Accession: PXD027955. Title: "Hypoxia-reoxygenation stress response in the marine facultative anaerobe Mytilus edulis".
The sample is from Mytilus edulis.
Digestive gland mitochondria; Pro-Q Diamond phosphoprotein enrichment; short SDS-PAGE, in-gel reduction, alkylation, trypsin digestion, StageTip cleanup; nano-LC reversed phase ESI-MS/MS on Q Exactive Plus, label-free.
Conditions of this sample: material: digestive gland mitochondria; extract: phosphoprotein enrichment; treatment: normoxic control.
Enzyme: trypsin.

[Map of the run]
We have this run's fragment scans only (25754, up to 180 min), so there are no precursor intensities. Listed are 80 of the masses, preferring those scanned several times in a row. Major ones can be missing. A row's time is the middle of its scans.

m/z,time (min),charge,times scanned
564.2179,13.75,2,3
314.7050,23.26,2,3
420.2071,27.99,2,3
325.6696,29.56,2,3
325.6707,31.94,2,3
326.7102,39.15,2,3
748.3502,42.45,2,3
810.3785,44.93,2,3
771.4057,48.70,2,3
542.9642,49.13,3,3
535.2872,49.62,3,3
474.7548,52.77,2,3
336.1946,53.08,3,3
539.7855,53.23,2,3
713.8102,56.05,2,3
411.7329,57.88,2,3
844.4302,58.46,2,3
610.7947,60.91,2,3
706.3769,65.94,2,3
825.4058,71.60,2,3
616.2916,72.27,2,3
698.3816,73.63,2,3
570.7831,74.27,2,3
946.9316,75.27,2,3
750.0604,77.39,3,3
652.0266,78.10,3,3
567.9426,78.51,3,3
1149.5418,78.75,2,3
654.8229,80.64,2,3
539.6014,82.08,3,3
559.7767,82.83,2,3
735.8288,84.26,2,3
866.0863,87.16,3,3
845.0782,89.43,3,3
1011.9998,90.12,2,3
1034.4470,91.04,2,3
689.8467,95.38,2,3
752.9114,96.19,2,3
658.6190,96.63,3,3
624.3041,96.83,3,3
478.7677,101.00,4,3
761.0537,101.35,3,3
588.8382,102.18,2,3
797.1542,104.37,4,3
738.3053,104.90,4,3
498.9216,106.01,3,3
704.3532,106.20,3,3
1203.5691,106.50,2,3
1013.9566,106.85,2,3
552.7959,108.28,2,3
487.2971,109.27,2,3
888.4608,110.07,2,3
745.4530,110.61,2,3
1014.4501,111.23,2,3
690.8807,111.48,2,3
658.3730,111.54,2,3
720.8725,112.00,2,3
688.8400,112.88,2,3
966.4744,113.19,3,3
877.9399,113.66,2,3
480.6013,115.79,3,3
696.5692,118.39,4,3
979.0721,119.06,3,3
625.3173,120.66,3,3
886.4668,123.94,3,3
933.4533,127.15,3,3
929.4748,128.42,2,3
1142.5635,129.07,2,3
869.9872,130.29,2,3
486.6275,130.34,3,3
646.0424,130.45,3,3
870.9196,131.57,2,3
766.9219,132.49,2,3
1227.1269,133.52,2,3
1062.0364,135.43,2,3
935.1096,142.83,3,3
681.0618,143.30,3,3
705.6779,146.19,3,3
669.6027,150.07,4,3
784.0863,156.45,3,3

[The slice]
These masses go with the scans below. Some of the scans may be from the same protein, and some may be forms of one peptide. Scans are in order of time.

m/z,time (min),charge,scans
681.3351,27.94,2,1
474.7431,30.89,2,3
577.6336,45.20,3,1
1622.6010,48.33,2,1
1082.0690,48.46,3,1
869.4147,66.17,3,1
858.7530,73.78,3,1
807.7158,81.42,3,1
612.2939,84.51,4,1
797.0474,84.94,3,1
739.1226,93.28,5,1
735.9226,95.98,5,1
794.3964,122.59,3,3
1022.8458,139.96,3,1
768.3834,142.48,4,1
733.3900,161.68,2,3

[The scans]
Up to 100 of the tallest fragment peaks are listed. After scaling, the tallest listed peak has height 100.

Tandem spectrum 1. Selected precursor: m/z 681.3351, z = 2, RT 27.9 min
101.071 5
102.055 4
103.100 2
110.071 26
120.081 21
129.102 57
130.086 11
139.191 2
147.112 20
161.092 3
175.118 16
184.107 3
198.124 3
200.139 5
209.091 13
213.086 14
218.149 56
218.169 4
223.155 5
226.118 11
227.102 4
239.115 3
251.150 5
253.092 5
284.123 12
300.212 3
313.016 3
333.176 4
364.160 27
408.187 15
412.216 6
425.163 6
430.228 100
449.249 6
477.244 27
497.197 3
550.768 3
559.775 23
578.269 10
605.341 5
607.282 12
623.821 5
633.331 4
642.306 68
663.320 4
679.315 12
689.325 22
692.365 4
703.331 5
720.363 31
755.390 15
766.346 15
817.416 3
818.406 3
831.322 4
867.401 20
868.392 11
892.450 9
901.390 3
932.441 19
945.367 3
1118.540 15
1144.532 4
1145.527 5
Annotation: 147.112 y1 | 218.149 y2 | 333.176 y3 | 430.228 y4 | 642.306 y6 | 755.390 y7 | 892.450 y8 | 1118.540 y10 | 559.775 y10++ | 623.821 y11++ | 607.282 b5 | 720.363 b6 | 817.416 b7 | 932.441 b8 | 1144.532 b10 | 129.102 y1-H2O | 130.086 y1-NH3 | 200.139 y2-H2O | 412.216 y4-H2O | 550.768 y10-H2O++ | 226.118 b2-H2O | 227.102 b2-NH3 | 703.331 b6-NH3 | 692.365 a6 | 213.086 PD internal | 223.155 HI-CO internal | 251.150 HI internal | 284.123 PDA internal | 364.160 PEH internal | 425.163 PDPD internal | 477.244 PEHI internal | 689.325 PEHIPD internal | 102.055 Imm-E | 110.071 Imm-H | 1145.527 b10 isotope
Putative peptide: DKPEHIPDPDAK
Estimated confidence: 99%
Source protein: Calreticulin (MEDL_18512, A0A8S3R7D4)

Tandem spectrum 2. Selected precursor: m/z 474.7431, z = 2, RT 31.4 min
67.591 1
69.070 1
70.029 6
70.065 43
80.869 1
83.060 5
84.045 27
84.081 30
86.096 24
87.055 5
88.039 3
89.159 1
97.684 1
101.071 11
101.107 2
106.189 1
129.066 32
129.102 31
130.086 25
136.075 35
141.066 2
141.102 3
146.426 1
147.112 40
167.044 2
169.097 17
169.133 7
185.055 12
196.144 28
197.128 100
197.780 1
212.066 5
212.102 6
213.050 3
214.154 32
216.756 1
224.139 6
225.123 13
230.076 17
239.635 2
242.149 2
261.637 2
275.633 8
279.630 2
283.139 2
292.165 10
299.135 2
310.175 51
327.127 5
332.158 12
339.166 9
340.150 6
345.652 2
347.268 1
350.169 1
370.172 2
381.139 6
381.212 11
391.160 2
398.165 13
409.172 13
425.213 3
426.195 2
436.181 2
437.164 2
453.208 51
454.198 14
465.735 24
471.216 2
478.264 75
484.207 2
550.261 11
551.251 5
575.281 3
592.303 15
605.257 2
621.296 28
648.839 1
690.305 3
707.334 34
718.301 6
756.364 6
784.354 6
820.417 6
Annotation: 147.112 y1 | 310.175 y2 | 381.212 y3 | 478.264 y4 | 239.635 y4++ | 592.303 y5 | 707.334 y6 | 820.417 y7 | 242.149 b2 | 471.216 b4 | 129.102 y1-H2O | 130.086 y1-NH3 | 292.165 y2-H2O | 575.281 y5-NH3 | 690.305 y6-NH3 | 224.139 b2-H2O | 225.123 b2-NH3 | 339.166 b3-H2O | 340.150 b3-NH3 | 453.208 b4-H2O | 550.261 b5-H2O | 621.296 b6-H2O | 784.354 b7-H2O | 101.071 a1 | 214.154 a2 | 465.735 prec-H2O++ | 141.102 PA-CO internal | 169.097 PA internal | 212.102 NP internal | 230.076 DN internal | 283.139 NPA internal | 327.127 DNP internal | 332.158 PAY internal | 398.165 DNPA internal | 70.065 Imm-P | 84.045 Imm-Q-NH3 | 84.081 Imm-K-NH3 | 86.096 Imm-L/I | 87.055 Imm-N | 88.039 Imm-D | 101.107 Imm-K | 136.075 Imm-Y
Putative peptide: QIDNPAYK
Estimated confidence: 99%
Source protein: Calreticulin (MEDL_18512, A0A8S3R7D4)

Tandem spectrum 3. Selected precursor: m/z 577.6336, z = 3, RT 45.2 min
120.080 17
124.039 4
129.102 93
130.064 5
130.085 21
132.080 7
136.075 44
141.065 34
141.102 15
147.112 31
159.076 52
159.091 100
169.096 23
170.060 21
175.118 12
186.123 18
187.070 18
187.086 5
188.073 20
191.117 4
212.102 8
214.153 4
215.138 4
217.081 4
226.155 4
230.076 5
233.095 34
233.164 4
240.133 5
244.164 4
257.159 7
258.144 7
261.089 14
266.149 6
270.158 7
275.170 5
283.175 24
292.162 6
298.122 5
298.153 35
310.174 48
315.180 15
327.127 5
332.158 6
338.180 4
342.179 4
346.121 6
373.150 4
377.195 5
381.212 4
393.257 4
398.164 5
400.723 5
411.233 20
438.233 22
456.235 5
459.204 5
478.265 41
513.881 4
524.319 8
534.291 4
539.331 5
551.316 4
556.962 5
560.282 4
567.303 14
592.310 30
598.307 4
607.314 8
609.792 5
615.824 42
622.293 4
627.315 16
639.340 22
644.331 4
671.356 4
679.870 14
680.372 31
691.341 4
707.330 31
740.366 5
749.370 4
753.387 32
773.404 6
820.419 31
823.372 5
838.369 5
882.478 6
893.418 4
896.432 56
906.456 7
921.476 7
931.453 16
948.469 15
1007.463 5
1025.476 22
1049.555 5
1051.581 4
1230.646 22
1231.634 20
Compared with scan 2, this peptide measures about 782.41 Da heavier. The peaks in common include scan 2's y1, y2, y3, y4, y5, y6 and y7.
Annotation: 147.112 y1 | 310.174 y2 | 381.212 y3 | 478.265 y4 | 592.310 y5 | 707.330 y6 | 820.419 y7 | 948.469 y8 | 567.303 y9++ | 1230.646 y10 | 615.824 y10++ | 679.870 y11++ | 187.070 b2 | 373.150 b3 | 456.235 b7++ | 627.315 b10++ | 129.102 y1-H2O | 130.085 y1-NH3 | 292.162 y2-H2O | 931.453 y8-NH3 | 607.314 y10-NH3++ | 671.356 y11-NH3++ | 159.076 a2 | 141.102 PA-CO internal | 169.096 PA internal | 212.102 NP internal | 226.155 KP internal | 230.076 DN internal | 283.175 PK[Carbamidomethyl] internal | 315.180 WK internal | 327.127 DNP internal | 332.158 PAY internal | 398.164 DNPA internal | 411.233 PK[Carbamidomethyl]Q internal | 524.319 PK[Carbamidomethyl]QI internal | 539.331 KPK[Carbamidomethyl]Q internal | 639.340 PK[Carbamidomethyl]QID internal | 753.387 PK[Carbamidomethyl]QIDN internal | 136.075 Imm-Y | 159.091 Imm-W
Putative peptide: GEWKPK[Carbamidomethyl]QIDNPAYK
Estimated confidence: 90%
Source protein: Calreticulin (MEDL_18512, A0A8S3R7D4)

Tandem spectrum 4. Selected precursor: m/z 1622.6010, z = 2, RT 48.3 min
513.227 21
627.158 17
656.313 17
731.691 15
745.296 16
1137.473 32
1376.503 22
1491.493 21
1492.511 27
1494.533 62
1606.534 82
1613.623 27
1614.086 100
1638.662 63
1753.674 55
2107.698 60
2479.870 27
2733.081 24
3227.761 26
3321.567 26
Annotation: 513.227 y4 | 1137.473 y9 | 1638.662 y14 | 1753.674 y15 | 745.296 b7 | 1376.503 b12 | 1491.493 b13 | 1606.534 b14 | 2107.698 b19 | 2479.870 b22 | 1492.511 b26++ | 1613.623 prec-H2O++ | 1614.086 prec-NH3++
Putative peptide: KEGGDEEEEEEDDDAGEEDKDEHDHDEL
Estimated confidence: 90%
Source protein: Calreticulin (MEDL_18512, A0A8S3R7D4)

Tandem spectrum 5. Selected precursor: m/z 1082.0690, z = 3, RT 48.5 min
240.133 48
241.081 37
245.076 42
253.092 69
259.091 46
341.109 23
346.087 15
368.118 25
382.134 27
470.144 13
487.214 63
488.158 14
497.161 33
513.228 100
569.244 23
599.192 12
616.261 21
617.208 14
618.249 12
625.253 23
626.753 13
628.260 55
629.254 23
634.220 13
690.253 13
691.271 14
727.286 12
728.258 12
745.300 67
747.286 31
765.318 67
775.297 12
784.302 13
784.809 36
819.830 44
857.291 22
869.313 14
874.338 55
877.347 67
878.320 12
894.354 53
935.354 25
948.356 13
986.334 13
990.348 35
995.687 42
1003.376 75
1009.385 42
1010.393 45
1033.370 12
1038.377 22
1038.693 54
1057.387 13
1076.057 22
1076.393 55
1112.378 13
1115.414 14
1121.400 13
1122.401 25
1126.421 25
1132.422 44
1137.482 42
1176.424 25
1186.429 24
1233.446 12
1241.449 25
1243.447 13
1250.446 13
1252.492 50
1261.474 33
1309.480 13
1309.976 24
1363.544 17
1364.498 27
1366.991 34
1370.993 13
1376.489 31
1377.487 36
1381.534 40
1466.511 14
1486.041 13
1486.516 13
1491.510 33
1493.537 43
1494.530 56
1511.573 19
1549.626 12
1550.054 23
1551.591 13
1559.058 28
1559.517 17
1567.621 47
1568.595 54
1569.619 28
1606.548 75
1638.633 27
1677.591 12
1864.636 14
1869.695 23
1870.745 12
Same neutral mass as scan 4, at another charge and at about the same time. Shared peaks include that scan's b7, b12, b13, b14, y4, y9 and y14.
Annotation: 513.228 y4 | 628.260 y5 | 765.318 y6 | 894.354 y7 | 1009.385 y8 | 1137.482 y9 | 569.244 y9++ | 1252.492 y10 | 626.753 y10++ | 1381.534 y11 | 691.271 y11++ | 1567.621 y13 | 784.302 y13++ | 1638.633 y14 | 819.830 y14++ | 877.347 y15++ | 1121.400 y19++ | 1250.446 y21++ | 487.214 b5 | 616.261 b6 | 745.300 b7 | 874.338 b8 | 1003.376 b9 | 1132.422 b10 | 1261.474 b11 | 1376.489 b12 | 1491.510 b13 | 1606.548 b14 | 1677.591 b15 | 618.249 y10-NH3++ | 1363.544 y11-H2O | 1364.498 y11-NH3 | 1493.537 y12-NH3 | 747.286 y12-NH3++ | 1549.626 y13-H2O | 775.297 y13-H2O++ | 1241.449 y21-H2O++ | 1370.993 y23-NH3++ | 1550.054 y27-NH3++ | 240.133 b2-H2O | 727.286 b7-H2O | 1115.414 b10-NH3 | 1243.447 b11-H2O | 1076.057 prec-H2O+++ | 1076.393 prec-NH3+++ | 241.081 EE-H2O internal | 245.076 DE internal | 253.092 HD internal | 259.091 EE internal | 346.087 DDD internal | 368.118 DHD internal | 382.134 DEH internal | 497.161 DEHD internal | 1010.393 y8 isotope | 1377.487 b12 isotope | 1494.530 y12-NH3 isotope
Putative peptide: KEGGDEEEEEEDDDAGEEDKDEHDHDEL
Estimated confidence: 99%
Source protein: Calreticulin (MEDL_18512, A0A8S3R7D4)

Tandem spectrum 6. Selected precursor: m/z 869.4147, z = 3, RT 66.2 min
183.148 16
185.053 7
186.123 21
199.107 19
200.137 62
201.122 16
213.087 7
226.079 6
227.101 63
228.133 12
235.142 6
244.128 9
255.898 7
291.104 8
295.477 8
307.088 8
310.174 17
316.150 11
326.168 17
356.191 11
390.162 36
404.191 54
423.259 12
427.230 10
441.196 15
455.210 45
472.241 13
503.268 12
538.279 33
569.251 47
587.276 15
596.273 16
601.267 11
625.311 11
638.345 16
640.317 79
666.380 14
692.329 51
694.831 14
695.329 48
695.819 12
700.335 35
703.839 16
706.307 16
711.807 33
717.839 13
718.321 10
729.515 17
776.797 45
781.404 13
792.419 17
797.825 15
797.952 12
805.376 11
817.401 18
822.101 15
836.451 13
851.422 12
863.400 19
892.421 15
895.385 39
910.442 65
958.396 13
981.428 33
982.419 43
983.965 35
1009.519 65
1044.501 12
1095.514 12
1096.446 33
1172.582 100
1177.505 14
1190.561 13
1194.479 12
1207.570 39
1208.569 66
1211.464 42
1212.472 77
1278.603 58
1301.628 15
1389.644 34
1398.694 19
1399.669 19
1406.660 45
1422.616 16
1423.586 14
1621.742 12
Annotation: 310.174 y2 | 423.259 y3 | 538.279 y4 | 666.380 y5 | 781.404 y6 | 910.442 y7 | 1009.519 y8 | 1172.582 y9 | 1301.628 y10 | 1398.694 y11 | 983.965 y16++ | 186.123 b2 | 404.191 b3 | 503.268 b4 | 640.317 b5 | 1208.569 b10 | 717.839 b12++ | 805.376 y13-H2O++ | 1190.561 b10-H2O | 596.273 b10-NH3++ | 863.400 prec-H2O+++ | 390.162 PEY internal | 455.210 PEID internal | 472.241 VEDK internal | 569.251 PEIDN internal
Putative peptide: GKW[Dioxidation]VHPEIDNPEYVEDKDLYK
Estimated confidence: 90%
Source protein: Calreticulin (MEDL_18512, A0A8S3R7D4)

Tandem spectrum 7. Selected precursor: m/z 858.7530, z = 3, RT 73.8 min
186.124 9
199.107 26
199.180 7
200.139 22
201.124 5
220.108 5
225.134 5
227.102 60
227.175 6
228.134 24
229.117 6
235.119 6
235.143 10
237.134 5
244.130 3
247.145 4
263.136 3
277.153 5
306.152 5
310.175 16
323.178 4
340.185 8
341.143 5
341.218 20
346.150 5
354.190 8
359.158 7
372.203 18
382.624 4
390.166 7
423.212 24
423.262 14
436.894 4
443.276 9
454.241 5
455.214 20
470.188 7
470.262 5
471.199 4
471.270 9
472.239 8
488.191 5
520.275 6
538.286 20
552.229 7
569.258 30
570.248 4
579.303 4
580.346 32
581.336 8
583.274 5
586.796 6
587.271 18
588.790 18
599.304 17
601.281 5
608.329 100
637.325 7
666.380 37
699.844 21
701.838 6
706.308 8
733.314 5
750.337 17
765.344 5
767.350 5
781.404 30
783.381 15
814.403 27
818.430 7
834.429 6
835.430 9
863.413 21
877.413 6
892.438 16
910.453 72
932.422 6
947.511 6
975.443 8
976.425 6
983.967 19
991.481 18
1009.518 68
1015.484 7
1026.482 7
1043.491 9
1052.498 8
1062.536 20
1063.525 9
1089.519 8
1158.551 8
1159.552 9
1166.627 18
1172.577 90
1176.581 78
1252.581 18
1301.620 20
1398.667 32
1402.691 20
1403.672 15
Relative to scan 6, the neutral mass is about 31.99 Da lighter. The peaks in common include scan 6's y5, y6, y7, y8, y9, y10, y11 and y16++. Shifted by that mass, divided by the ion's charge: that scan's b3 to 372.203, b5 to 608.329, b10 to 1176.581, b12++ to 701.838.
Annotation: 310.175 y2 | 423.262 y3 | 538.286 y4 | 666.380 y5 | 781.404 y6 | 910.453 y7 | 1009.518 y8 | 1172.577 y9 | 586.796 y9++ | 1301.620 y10 | 1398.667 y11 | 699.844 y11++ | 983.967 y16++ | 1052.498 y17++ | 186.124 b2 | 372.203 b3 | 471.270 b4 | 608.329 b5 | 834.429 b7 | 947.511 b8 | 1062.536 b9 | 1176.581 b10 | 588.790 b10++ | 637.325 b11++ | 1402.691 b12 | 701.838 b12++ | 783.381 b13++ | 520.275 y4-H2O | 892.438 y7-H2O | 975.443 y16-NH3++ | 1043.491 y17-H2O++ | 354.190 b3-H2O | 454.241 b4-NH3 | 1158.551 b10-H2O | 1159.552 b10-NH3 | 443.276 a4 | 199.107 PE-CO internal | 201.124 ID-CO internal | 227.102 PE internal | 229.117 ID internal | 235.119 HP internal | 237.134 VH internal | 244.130 DK internal | 277.153 LY internal | 340.185 PEI internal | 341.143 NPE internal | 359.158 DKD internal | 390.166 PEY internal | 423.212 WVH internal | 455.214 PEID internal | 472.239 VEDK internal | 569.258 PEIDN internal
Putative peptide: GKWVHPEIDNPEYVEDKDLYK
Estimated confidence: 99%
Source protein: Calreticulin (MEDL_18512, A0A8S3R7D4)

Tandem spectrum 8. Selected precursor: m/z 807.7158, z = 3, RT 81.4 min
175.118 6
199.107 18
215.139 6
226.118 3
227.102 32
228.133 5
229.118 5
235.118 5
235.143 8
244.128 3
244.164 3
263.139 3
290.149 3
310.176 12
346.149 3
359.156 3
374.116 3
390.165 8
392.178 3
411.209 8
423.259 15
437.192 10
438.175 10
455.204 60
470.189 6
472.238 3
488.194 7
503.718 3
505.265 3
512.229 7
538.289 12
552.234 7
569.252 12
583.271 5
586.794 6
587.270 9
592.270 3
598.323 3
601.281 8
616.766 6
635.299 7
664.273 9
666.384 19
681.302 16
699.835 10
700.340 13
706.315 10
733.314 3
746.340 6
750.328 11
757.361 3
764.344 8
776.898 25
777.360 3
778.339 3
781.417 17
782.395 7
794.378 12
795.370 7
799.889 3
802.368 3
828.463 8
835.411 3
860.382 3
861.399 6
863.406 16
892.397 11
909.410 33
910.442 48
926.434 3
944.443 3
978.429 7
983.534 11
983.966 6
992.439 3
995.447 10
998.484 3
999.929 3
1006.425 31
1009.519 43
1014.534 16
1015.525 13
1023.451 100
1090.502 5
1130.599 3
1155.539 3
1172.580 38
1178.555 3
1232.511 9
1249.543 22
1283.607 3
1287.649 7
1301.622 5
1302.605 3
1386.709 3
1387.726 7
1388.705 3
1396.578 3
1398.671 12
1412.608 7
Compared with scan 6, this peptide measures about 185.10 Da lighter. Shared peaks include scan 6's y5, y6, y7, y8, y9, y10, y11 and y16++. Shifted by that mass: that scan's b10 to 1023.451 (b8 here).
Annotation: 310.176 y2 | 423.259 y3 | 538.289 y4 | 666.384 y5 | 781.417 y6 | 910.442 y7 | 1009.519 y8 | 505.265 y8++ | 1172.580 y9 | 586.794 y9++ | 1301.622 y10 | 1398.671 y11 | 699.835 y11++ | 983.966 y16++ | 455.204 b3 | 681.302 b5 | 794.378 b6 | 909.410 b7 | 1023.451 b8 | 512.229 b8++ | 1249.543 b10 | 1412.608 b11 | 999.929 b16++ | 1155.539 y9-NH3 | 1283.607 y10-H2O | 926.434 y15-H2O++ | 437.192 b3-H2O | 1006.425 b8-NH3 | 503.718 b8-NH3++ | 1232.511 b10-NH3 | 616.766 b10-NH3++ | 290.149 a2 | 199.107 PE-CO internal | 227.102 PE internal | 229.118 ID internal | 235.118 HP internal | 235.143 YV-CO internal | 244.128 DK internal | 263.139 YV internal | 359.156 DKD internal | 390.165 PEY internal | 392.178 EYV internal | 472.238 VEDK internal | 488.194 EDKD internal | 569.252 PEIDN internal | 700.340 y11++ isotope
Putative peptide: W[Dioxidation]VHPEIDNPEYVEDKDLYK
Estimated confidence: 85%
Other possibilities: something else [15%]
Source protein: Calreticulin (MEDL_18512, A0A8S3R7D4)

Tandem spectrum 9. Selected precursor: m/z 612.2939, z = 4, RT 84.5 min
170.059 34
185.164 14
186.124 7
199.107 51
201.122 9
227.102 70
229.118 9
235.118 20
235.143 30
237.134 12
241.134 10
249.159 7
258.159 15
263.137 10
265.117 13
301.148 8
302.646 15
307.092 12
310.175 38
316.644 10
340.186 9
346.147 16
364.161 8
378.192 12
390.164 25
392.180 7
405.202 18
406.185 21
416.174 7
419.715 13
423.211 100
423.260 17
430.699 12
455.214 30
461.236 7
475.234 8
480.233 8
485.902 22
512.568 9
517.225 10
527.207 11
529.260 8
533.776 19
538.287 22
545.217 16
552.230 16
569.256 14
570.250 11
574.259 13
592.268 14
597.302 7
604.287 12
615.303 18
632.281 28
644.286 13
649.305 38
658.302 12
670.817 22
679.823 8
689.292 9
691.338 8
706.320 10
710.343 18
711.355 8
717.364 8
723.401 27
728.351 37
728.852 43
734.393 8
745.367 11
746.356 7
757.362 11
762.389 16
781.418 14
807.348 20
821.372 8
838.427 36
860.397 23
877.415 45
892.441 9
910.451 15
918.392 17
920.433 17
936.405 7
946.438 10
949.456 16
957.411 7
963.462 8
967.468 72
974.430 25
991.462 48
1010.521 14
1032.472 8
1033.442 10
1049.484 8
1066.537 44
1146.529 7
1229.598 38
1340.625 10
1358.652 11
Against scan 8, the neutral mass is about 25.02 Da heavier. The peaks in common include scan 8's y2, y3 and y4.
Annotation: 310.175 y2 | 423.260 y3 | 538.287 y4 | 723.401 y5 | 838.427 y6 | 419.715 y6++ | 967.468 y7 | 1066.537 y8 | 533.776 y8++ | 1229.598 y9 | 615.303 y9++ | 1358.652 y10 | 679.823 y10++ | 728.351 y11++ | 485.902 y11+++ | 423.211 b3 | 649.305 b5 | 762.389 b6 | 877.415 b7 | 991.462 b8 | 949.456 y7-H2O | 475.234 y7-H2O++ | 1340.625 y10-H2O | 670.817 y10-H2O++ | 405.202 b3-H2O | 974.430 b8-NH3 | 258.159 a2 | 734.393 a6 | 963.462 a8 | 199.107 PE-CO internal | 201.122 ID-CO internal | 227.102 PE internal | 229.118 ID internal | 235.118 HP internal | 235.143 YV-CO internal | 237.134 VH internal | 263.137 YV internal | 301.148 DK[Carbamidomethyl] internal | 340.186 PEI internal | 346.147 HPE-H2O internal | 364.161 HPE internal | 390.164 PEY internal | 392.180 EYV internal | 416.174 DK[Carbamidomethyl]D internal | 455.214 PEID internal | 529.260 VEDK[Carbamidomethyl] internal | 545.217 EDK[Carbamidomethyl]D internal | 569.256 PEIDN internal | 728.852 y11++ isotope
Putative peptide: WVHPEIDNPEYVEDK[Carbamidomethyl]DLYK
Estimated confidence: 90%
Source protein: Calreticulin (MEDL_18512, A0A8S3R7D4)

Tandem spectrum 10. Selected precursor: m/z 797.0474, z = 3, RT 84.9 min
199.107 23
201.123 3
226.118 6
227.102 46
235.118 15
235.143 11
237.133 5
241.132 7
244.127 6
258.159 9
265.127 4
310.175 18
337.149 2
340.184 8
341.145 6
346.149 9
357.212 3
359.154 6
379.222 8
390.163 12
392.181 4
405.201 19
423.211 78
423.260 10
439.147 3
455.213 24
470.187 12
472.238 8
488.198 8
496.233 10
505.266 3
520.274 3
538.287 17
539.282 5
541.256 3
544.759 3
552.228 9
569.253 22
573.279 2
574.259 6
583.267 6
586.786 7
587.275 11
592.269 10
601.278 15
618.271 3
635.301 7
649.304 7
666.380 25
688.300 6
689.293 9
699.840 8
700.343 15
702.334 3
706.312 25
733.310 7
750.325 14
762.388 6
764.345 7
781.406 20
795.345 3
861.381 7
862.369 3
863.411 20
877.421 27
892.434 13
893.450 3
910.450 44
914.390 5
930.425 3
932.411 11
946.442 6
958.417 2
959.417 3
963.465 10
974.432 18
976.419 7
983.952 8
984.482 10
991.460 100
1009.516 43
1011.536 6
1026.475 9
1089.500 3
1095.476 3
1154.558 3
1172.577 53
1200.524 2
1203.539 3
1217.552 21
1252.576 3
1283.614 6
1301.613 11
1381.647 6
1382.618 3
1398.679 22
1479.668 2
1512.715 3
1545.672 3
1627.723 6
Compared with scan 9, this peptide measures about 57.03 Da lighter. Shared peaks include scan 9's b3, b5, b6, b7, b8, y2, y3 and y4. Shifted by that mass, divided by the ion's charge: that scan's y5 to 666.380, y6 to 781.406, y7 to 910.450, y8 to 1009.516, y8++ to 505.266.
Annotation: 310.175 y2 | 423.260 y3 | 538.287 y4 | 666.380 y5 | 781.406 y6 | 910.450 y7 | 1009.516 y8 | 505.266 y8++ | 1172.577 y9 | 586.786 y9++ | 1301.613 y10 | 1398.679 y11 | 699.840 y11++ | 1512.715 y12 | 1627.723 y13 | 423.211 b3 | 649.304 b5 | 762.388 b6 | 877.421 b7 | 991.460 b8 | 496.233 b8++ | 544.759 b9++ | 1217.552 b10 | 1479.668 b12 | 862.369 b14++ | 983.952 b16++ | 520.274 y4-H2O | 892.434 y7-H2O | 1154.558 y9-H2O | 1283.614 y10-H2O | 1381.647 y11-NH3 | 405.201 b3-H2O | 974.432 b8-NH3 | 1200.524 b10-NH3 | 258.159 a2 | 963.465 a8 | 199.107 PE-CO internal | 227.102 PE internal | 235.118 HP internal | 237.133 VH internal | 244.127 DK internal | 340.184 PEI internal | 341.145 NPE internal | 357.212 KDL internal | 359.154 DKD internal | 390.163 PEY internal | 392.181 EYV internal | 455.213 PEID internal | 472.238 VEDK internal | 488.198 EDKD internal | 569.253 PEIDN internal | 618.271 PEYVE internal
Putative peptide: WVHPEIDNPEYVEDKDLYK
Estimated confidence: 99%
Source protein: Calreticulin (MEDL_18512, A0A8S3R7D4)

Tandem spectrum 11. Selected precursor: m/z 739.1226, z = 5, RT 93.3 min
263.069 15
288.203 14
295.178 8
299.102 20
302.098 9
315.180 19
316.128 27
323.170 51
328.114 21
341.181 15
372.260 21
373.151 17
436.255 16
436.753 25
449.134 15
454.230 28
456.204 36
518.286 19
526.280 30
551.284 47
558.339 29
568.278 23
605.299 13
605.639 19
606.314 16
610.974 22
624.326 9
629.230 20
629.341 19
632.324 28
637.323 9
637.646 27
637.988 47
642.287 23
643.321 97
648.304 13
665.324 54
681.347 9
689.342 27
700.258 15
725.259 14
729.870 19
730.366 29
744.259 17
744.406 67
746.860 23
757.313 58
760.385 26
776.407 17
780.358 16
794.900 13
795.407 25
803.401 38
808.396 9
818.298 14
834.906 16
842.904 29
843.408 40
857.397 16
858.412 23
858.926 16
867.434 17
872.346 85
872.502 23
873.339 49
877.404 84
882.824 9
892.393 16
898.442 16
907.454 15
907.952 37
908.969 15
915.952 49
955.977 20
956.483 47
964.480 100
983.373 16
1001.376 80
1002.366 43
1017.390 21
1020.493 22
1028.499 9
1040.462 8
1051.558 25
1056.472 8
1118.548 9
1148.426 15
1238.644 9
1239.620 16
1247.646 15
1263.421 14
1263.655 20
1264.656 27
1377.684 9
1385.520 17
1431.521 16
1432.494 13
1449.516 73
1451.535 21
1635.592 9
Annotation: 372.260 y3 | 558.339 y4 | 744.406 y6 | 872.502 y7 | 436.753 y7++ | 518.286 y8++ | 1263.655 y10 | 632.324 y10++ | 1377.684 y11 | 689.342 y11++ | 746.860 y12++ | 803.401 y13++ | 867.434 y14++ | 915.952 y15++ | 610.974 y15+++ | 964.480 y16++ | 643.321 y16+++ | 341.181 b3 | 456.204 b4 | 642.287 b5 | 757.313 b6 | 872.346 b7 | 1001.376 b8 | 1148.426 b9 | 1449.516 b12 | 725.259 b12++ | 1635.592 b13 | 818.298 b13++ | 882.824 b14++ | 794.900 y13-NH3++ | 858.412 y14-H2O++ | 858.926 y14-NH3++ | 907.454 y15-NH3++ | 955.977 y16-NH3++ | 1020.493 y17-NH3++ | 323.170 b3-H2O | 983.373 b8-H2O | 1385.520 b12-CH4SO | 1431.521 b12-H2O | 1432.494 b12-NH3 | 263.069 M[Oxidation]D internal | 302.098 DGE internal | 315.180 WK internal | 316.128 EW internal | 328.114 PDD internal | 373.151 GEW internal | 436.255 PPQI internal | 449.134 EM[Oxidation]DG internal | 454.230 PQID internal | 551.284 PPQID internal | 665.324 PPQIDN internal | 795.407 y13-NH3++ isotope | 1264.656 y10 isotope
Putative peptide: KPDDWDDEM[Oxidation]DGEWEPPQIDNP[Oxidation]DYKGEWKPK
Estimated confidence: 55%
Other possibilities: something else [45%]
Source protein: Calreticulin (MEDL_18512, A0A8S3R7D4), if the peptide is right

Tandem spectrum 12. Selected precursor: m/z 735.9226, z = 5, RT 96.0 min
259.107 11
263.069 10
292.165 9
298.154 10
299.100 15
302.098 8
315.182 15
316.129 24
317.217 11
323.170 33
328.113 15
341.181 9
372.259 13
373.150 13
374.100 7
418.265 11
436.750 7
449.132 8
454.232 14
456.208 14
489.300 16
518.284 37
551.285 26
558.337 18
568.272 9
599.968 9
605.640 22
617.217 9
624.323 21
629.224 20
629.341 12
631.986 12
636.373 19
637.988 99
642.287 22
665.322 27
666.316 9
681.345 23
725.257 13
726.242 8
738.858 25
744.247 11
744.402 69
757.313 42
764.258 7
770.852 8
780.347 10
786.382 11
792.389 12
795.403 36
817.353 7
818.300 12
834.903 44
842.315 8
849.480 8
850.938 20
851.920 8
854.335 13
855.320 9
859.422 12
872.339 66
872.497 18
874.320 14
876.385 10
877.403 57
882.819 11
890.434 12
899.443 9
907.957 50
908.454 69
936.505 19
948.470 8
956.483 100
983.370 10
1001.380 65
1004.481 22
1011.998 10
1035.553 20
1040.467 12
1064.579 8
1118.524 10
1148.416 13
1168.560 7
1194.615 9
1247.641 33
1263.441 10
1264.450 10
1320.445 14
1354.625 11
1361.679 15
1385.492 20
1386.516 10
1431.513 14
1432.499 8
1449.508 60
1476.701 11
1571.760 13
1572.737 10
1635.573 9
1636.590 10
Annotation: 372.259 y3 | 558.337 y4 | 744.402 y6 | 872.497 y7 | 436.750 y7++ | 1035.553 y8 | 518.284 y8++ | 1247.641 y10 | 624.323 y10++ | 1361.679 y11 | 681.345 y11++ | 1476.701 y12 | 738.858 y12++ | 795.403 y13++ | 859.422 y14++ | 907.957 y15++ | 605.640 y15+++ | 956.483 y16++ | 637.988 y16+++ | 341.181 b3 | 456.208 b4 | 642.287 b5 | 757.313 b6 | 872.339 b7 | 1001.380 b8 | 1148.416 b9 | 1263.441 b10 | 1449.508 b12 | 725.257 b12++ | 1635.573 b13 | 818.300 b13++ | 882.819 b14++ | 899.443 y15-NH3++ | 1011.998 y17-H2O++ | 323.170 b3-H2O | 854.335 b7-H2O | 855.320 b7-NH3 | 983.370 b8-H2O | 1431.513 b12-H2O | 263.069 M[Oxidation]D internal | 292.165 YK internal | 302.098 DGE internal | 315.182 WK internal | 316.129 EW internal | 328.113 PDD internal | 373.150 GEW internal | 449.132 EM[Oxidation]DG internal | 454.232 PQID internal | 551.285 PPQID internal | 568.272 PQIDN internal | 665.322 PPQIDN internal | 744.247 PDDWDD internal | 908.454 y15++ isotope | 1264.450 b10 isotope | 1636.590 b13 isotope
Putative peptide: KPDDWDDEM[Oxidation]DGEWEPPQIDNPDYKGEWKPK
Estimated confidence: 99%
Source protein: Calreticulin (MEDL_18512, A0A8S3R7D4)

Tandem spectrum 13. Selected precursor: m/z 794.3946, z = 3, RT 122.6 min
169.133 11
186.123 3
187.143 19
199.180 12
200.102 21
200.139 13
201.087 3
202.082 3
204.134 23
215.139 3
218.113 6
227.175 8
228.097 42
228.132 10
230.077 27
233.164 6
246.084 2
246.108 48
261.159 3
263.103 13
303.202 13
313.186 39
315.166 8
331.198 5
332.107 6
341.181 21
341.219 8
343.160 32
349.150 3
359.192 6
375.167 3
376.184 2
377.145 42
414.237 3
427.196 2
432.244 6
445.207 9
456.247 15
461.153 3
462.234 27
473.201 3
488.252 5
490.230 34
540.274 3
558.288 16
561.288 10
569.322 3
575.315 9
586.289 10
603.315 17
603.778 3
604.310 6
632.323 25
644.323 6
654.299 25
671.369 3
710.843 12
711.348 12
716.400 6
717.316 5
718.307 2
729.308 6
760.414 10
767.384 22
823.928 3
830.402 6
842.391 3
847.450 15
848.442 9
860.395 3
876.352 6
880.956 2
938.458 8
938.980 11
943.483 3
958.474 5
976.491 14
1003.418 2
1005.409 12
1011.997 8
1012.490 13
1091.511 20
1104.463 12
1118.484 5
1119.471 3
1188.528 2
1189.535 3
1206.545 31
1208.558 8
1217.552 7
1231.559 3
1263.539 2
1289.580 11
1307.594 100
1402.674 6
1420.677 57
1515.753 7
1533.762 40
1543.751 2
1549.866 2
Annotation: 204.134 y2 | 303.202 y3 | 432.244 y4 | 561.288 y5 | 632.323 y6 | 760.414 y7 | 847.450 y8 | 976.491 y9 | 1091.511 y10 | 1206.545 y11 | 603.778 y11++ | 1307.594 y12 | 654.299 y12++ | 1420.677 y13 | 710.843 y13++ | 1533.762 y14 | 767.384 y14++ | 823.928 y15++ | 938.458 y17++ | 1011.997 y18++ | 246.108 b3 | 359.192 b4 | 186.123 y2-H2O | 414.237 y4-H2O | 958.474 y9-H2O | 1188.528 y11-H2O | 1289.580 y12-H2O | 1402.674 y13-H2O | 1515.753 y14-H2O | 228.097 b3-H2O | 341.181 b4-H2O | 488.252 b5-H2O | 717.316 b7-H2O | 718.307 b7-NH3 | 830.402 b8-H2O | 943.483 b9-H2O | 218.113 a3 | 331.198 a4 | 187.143 TI-CO internal | 199.180 IL-CO internal | 200.139 KA internal | 201.087 AE internal | 202.082 DN-CO internal | 215.139 TI internal | 227.175 IL internal | 228.132 NI internal | 230.077 DN internal | 233.164 IF-CO internal | 261.159 IF internal | 263.103 FD internal | 332.107 TDD internal | 341.219 NIL internal | 343.160 DNI internal | 376.184 IFD internal | 377.145 FDN internal | 456.247 DNIL internal | 461.153 TDDE internal | 490.230 IFDN internal | 711.348 y13++ isotope | 1012.490 y18++ isotope | 1189.535 y11-H2O isotope
Putative peptide: SGTIFDNILITDDESKAEEVGK
Estimated confidence: 99%
Source protein: Calreticulin (MEDL_18512, A0A8S3R7D4)

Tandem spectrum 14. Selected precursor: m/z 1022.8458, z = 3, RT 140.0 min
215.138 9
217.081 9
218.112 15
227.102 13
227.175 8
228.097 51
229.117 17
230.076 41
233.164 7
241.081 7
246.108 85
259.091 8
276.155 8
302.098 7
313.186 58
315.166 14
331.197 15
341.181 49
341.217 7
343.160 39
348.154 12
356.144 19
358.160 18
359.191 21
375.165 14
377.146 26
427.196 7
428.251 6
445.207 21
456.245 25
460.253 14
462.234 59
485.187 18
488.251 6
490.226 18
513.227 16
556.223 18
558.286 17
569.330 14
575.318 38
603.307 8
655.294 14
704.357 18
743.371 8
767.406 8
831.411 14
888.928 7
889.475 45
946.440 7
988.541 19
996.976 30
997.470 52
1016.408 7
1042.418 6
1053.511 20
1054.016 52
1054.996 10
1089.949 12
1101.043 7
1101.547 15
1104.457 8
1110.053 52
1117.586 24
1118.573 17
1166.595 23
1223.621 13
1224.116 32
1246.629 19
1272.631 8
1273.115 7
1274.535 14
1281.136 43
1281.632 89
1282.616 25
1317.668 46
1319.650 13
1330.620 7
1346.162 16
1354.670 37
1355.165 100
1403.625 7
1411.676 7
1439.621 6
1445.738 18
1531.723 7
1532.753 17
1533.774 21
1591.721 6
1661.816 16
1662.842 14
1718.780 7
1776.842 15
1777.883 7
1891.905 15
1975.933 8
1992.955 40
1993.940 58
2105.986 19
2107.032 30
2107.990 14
Relative to scan 13, this peptide measures about 685.35 Da heavier. The peaks in common include that scan's b3 and b4. Moved by the same mass: scan 13's y2 to 889.475 (y7 here), y3 to 988.541 (y8 here), y4 to 1117.586 (y9 here), y5 to 1246.629 (y10 here), y6 to 1317.668 (y11 here).
Annotation: 276.155 y2 | 462.234 y3 | 575.318 y4 | 704.357 y5 | 889.475 y7 | 988.541 y8 | 1117.586 y9 | 1246.629 y10 | 1317.668 y11 | 1445.738 y12 | 1661.816 y14 | 831.411 y14++ | 1776.842 y15 | 888.928 y15++ | 1891.905 y16 | 946.440 y16++ | 1992.955 y17 | 996.976 y17++ | 2105.986 y18 | 1053.511 y18++ | 1110.053 y19++ | 1166.595 y20++ | 1223.621 y21++ | 1281.136 y22++ | 1354.670 y23++ | 246.108 b3 | 359.191 b4 | 445.207 y3-NH3 | 558.286 y4-NH3 | 1975.933 y17-NH3 | 1101.043 y19-H2O++ | 1101.547 y19-NH3++ | 1346.162 y23-NH3++ | 228.097 b3-H2O | 341.181 b4-H2O | 488.251 b5-H2O | 1272.631 b12-H2O | 218.112 a3 | 331.197 a4 | 215.138 TI internal | 217.081 TD internal | 227.175 IL internal | 229.117 EV internal | 230.076 DN internal | 241.081 EE-H2O internal | 259.091 EE internal | 315.166 GKE internal | 341.217 NIL internal | 343.160 DNI internal | 358.160 EEV internal | 377.146 FDN internal | 428.251 GKEL internal | 456.245 DNIL internal | 490.226 IFDN internal | 997.470 y17++ isotope | 1224.116 y21++ isotope | 1281.632 y22++ isotope | 1355.165 y23++ isotope
Putative peptide: SGTIFDNILITDDESKAEEVGKELWEK
Estimated confidence: 99%
Source protein: Calreticulin (MEDL_18512, A0A8S3R7D4)

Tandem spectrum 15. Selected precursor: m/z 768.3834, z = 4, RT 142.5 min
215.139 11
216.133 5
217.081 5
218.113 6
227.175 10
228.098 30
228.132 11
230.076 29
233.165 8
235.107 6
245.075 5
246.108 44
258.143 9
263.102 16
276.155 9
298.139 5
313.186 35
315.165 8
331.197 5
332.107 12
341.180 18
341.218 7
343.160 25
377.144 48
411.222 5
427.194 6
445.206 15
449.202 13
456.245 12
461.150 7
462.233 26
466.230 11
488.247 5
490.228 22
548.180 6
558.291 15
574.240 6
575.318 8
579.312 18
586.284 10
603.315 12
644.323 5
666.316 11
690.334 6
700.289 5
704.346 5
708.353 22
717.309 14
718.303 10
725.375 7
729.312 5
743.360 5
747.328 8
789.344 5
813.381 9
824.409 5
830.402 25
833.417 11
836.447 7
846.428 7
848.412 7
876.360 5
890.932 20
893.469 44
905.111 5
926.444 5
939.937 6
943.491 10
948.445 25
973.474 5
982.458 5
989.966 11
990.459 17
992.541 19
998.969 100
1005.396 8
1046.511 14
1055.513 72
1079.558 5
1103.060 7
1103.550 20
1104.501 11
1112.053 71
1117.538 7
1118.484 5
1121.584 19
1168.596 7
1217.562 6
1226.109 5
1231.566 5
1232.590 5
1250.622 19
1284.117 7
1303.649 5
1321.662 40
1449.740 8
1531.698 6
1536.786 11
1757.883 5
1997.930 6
Compared with scan 14, this peptide measures about 3.99 Da heavier. Shared peaks include scan 14's b3 and y2. Shifted by that mass: that scan's y3 to 466.230, y4 to 579.312, y5 to 708.353, y7 to 893.469, y8 to 992.541.
Annotation: 276.155 y2 | 466.230 y3 | 579.312 y4 | 708.353 y5 | 836.447 y6 | 893.469 y7 | 992.541 y8 | 1121.584 y9 | 1250.622 y10 | 1321.662 y11 | 725.375 y12++ | 1536.786 y13 | 833.417 y14++ | 890.932 y15++ | 948.445 y16++ | 998.969 y17++ | 666.316 y17+++ | 1055.513 y18++ | 1112.053 y19++ | 1168.596 y20++ | 246.108 b3 | 848.412 b8 | 258.143 y2-H2O | 449.202 y3-NH3 | 1303.649 y11-H2O | 824.409 y14-H2O++ | 939.937 y16-NH3++ | 989.966 y17-H2O++ | 990.459 y17-NH3++ | 1046.511 y18-H2O++ | 1103.550 y19-NH3++ | 228.098 b3-H2O | 341.180 b4-H2O | 488.247 b5-H2O | 718.303 b7-NH3 | 830.402 b8-H2O | 943.491 b9-H2O | 218.113 a3 | 215.139 TI internal | 216.133 SK internal | 217.081 TD internal | 227.175 IL internal | 228.132 NI internal | 230.076 DN internal | 235.107 FD-CO internal | 245.075 DE internal | 263.102 FD internal | 315.165 GKE internal | 332.107 TDD internal | 341.218 NIL internal | 343.160 DNI internal | 377.144 FDN internal | 456.245 DNIL internal | 461.150 TDDE internal | 490.228 IFDN internal
Putative peptide: SGTIFDNILITDDESKAEEVGKELW[Trp->Kynurenin]EK
Estimated confidence: 80%
Other possibilities: something else [20%]
Source protein: Calreticulin (MEDL_18512, A0A8S3R7D4), if the peptide is right

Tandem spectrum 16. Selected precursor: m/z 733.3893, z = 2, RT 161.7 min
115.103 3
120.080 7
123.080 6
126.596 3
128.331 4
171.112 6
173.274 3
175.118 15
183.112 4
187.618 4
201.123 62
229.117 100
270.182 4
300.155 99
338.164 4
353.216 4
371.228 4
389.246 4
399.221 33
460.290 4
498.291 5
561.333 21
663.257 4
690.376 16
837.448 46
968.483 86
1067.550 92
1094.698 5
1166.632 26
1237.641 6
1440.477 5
Annotation: none
Putative peptide: unidentified

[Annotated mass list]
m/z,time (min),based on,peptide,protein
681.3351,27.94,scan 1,DKPEHIPDPDAK,Calreticulin (A0A8S3R7D4)
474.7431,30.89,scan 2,QIDNPAYK,Calreticulin (A0A8S3R7D4)
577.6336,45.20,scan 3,GEWKPK[Carbamidomethyl]QIDNPAYK,Calreticulin (A0A8S3R7D4)
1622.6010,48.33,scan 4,KEGGDEEEEEEDDDAGEEDKDEHDHDEL,Calreticulin (A0A8S3R7D4)
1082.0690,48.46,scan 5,KEGGDEEEEEEDDDAGEEDKDEHDHDEL,Calreticulin (A0A8S3R7D4)
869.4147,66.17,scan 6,GKW[Dioxidation]VHPEIDNPEYVEDKDLYK,Calreticulin (A0A8S3R7D4)
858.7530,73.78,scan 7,GKWVHPEIDNPEYVEDKDLYK,Calreticulin (A0A8S3R7D4)
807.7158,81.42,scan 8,W[Dioxidation]VHPEIDNPEYVEDKDLYK,Calreticulin (A0A8S3R7D4)
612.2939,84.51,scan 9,WVHPEIDNPEYVEDK[Carbamidomethyl]DLYK,Calreticulin (A0A8S3R7D4)
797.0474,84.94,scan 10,WVHPEIDNPEYVEDKDLYK,Calreticulin (A0A8S3R7D4)
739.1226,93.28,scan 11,KPDDWDDEM[Oxidation]DGEWEPPQIDNP[Oxidation]DYKGEWKPK (uncertain),"Calreticulin (A0A8S3R7D4), if the peptide is right"
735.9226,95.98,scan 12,KPDDWDDEM[Oxidation]DGEWEPPQIDNPDYKGEWKPK,Calreticulin (A0A8S3R7D4)
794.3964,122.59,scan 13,SGTIFDNILITDDESKAEEVGK,Calreticulin (A0A8S3R7D4)
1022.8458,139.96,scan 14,SGTIFDNILITDDESKAEEVGKELWEK,Calreticulin (A0A8S3R7D4)
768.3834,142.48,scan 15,SGTIFDNILITDDESKAEEVGKELW[Trp->Kynurenin]EK (uncertain),"Calreticulin (A0A8S3R7D4), if the peptide is right"
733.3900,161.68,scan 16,unlabelled,-

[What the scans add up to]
- Scans 1, 2, 3, 4, 5, 6, 7, 8, 9, 10, 12, 13 and 14: 9 peptides of Calreticulin (MEDL_18512, A0A8S3R7D4). These scans cover residues 237-307, 323-349 and 385-412 of its 412 residues. Scans 11 and 15 may belong here too.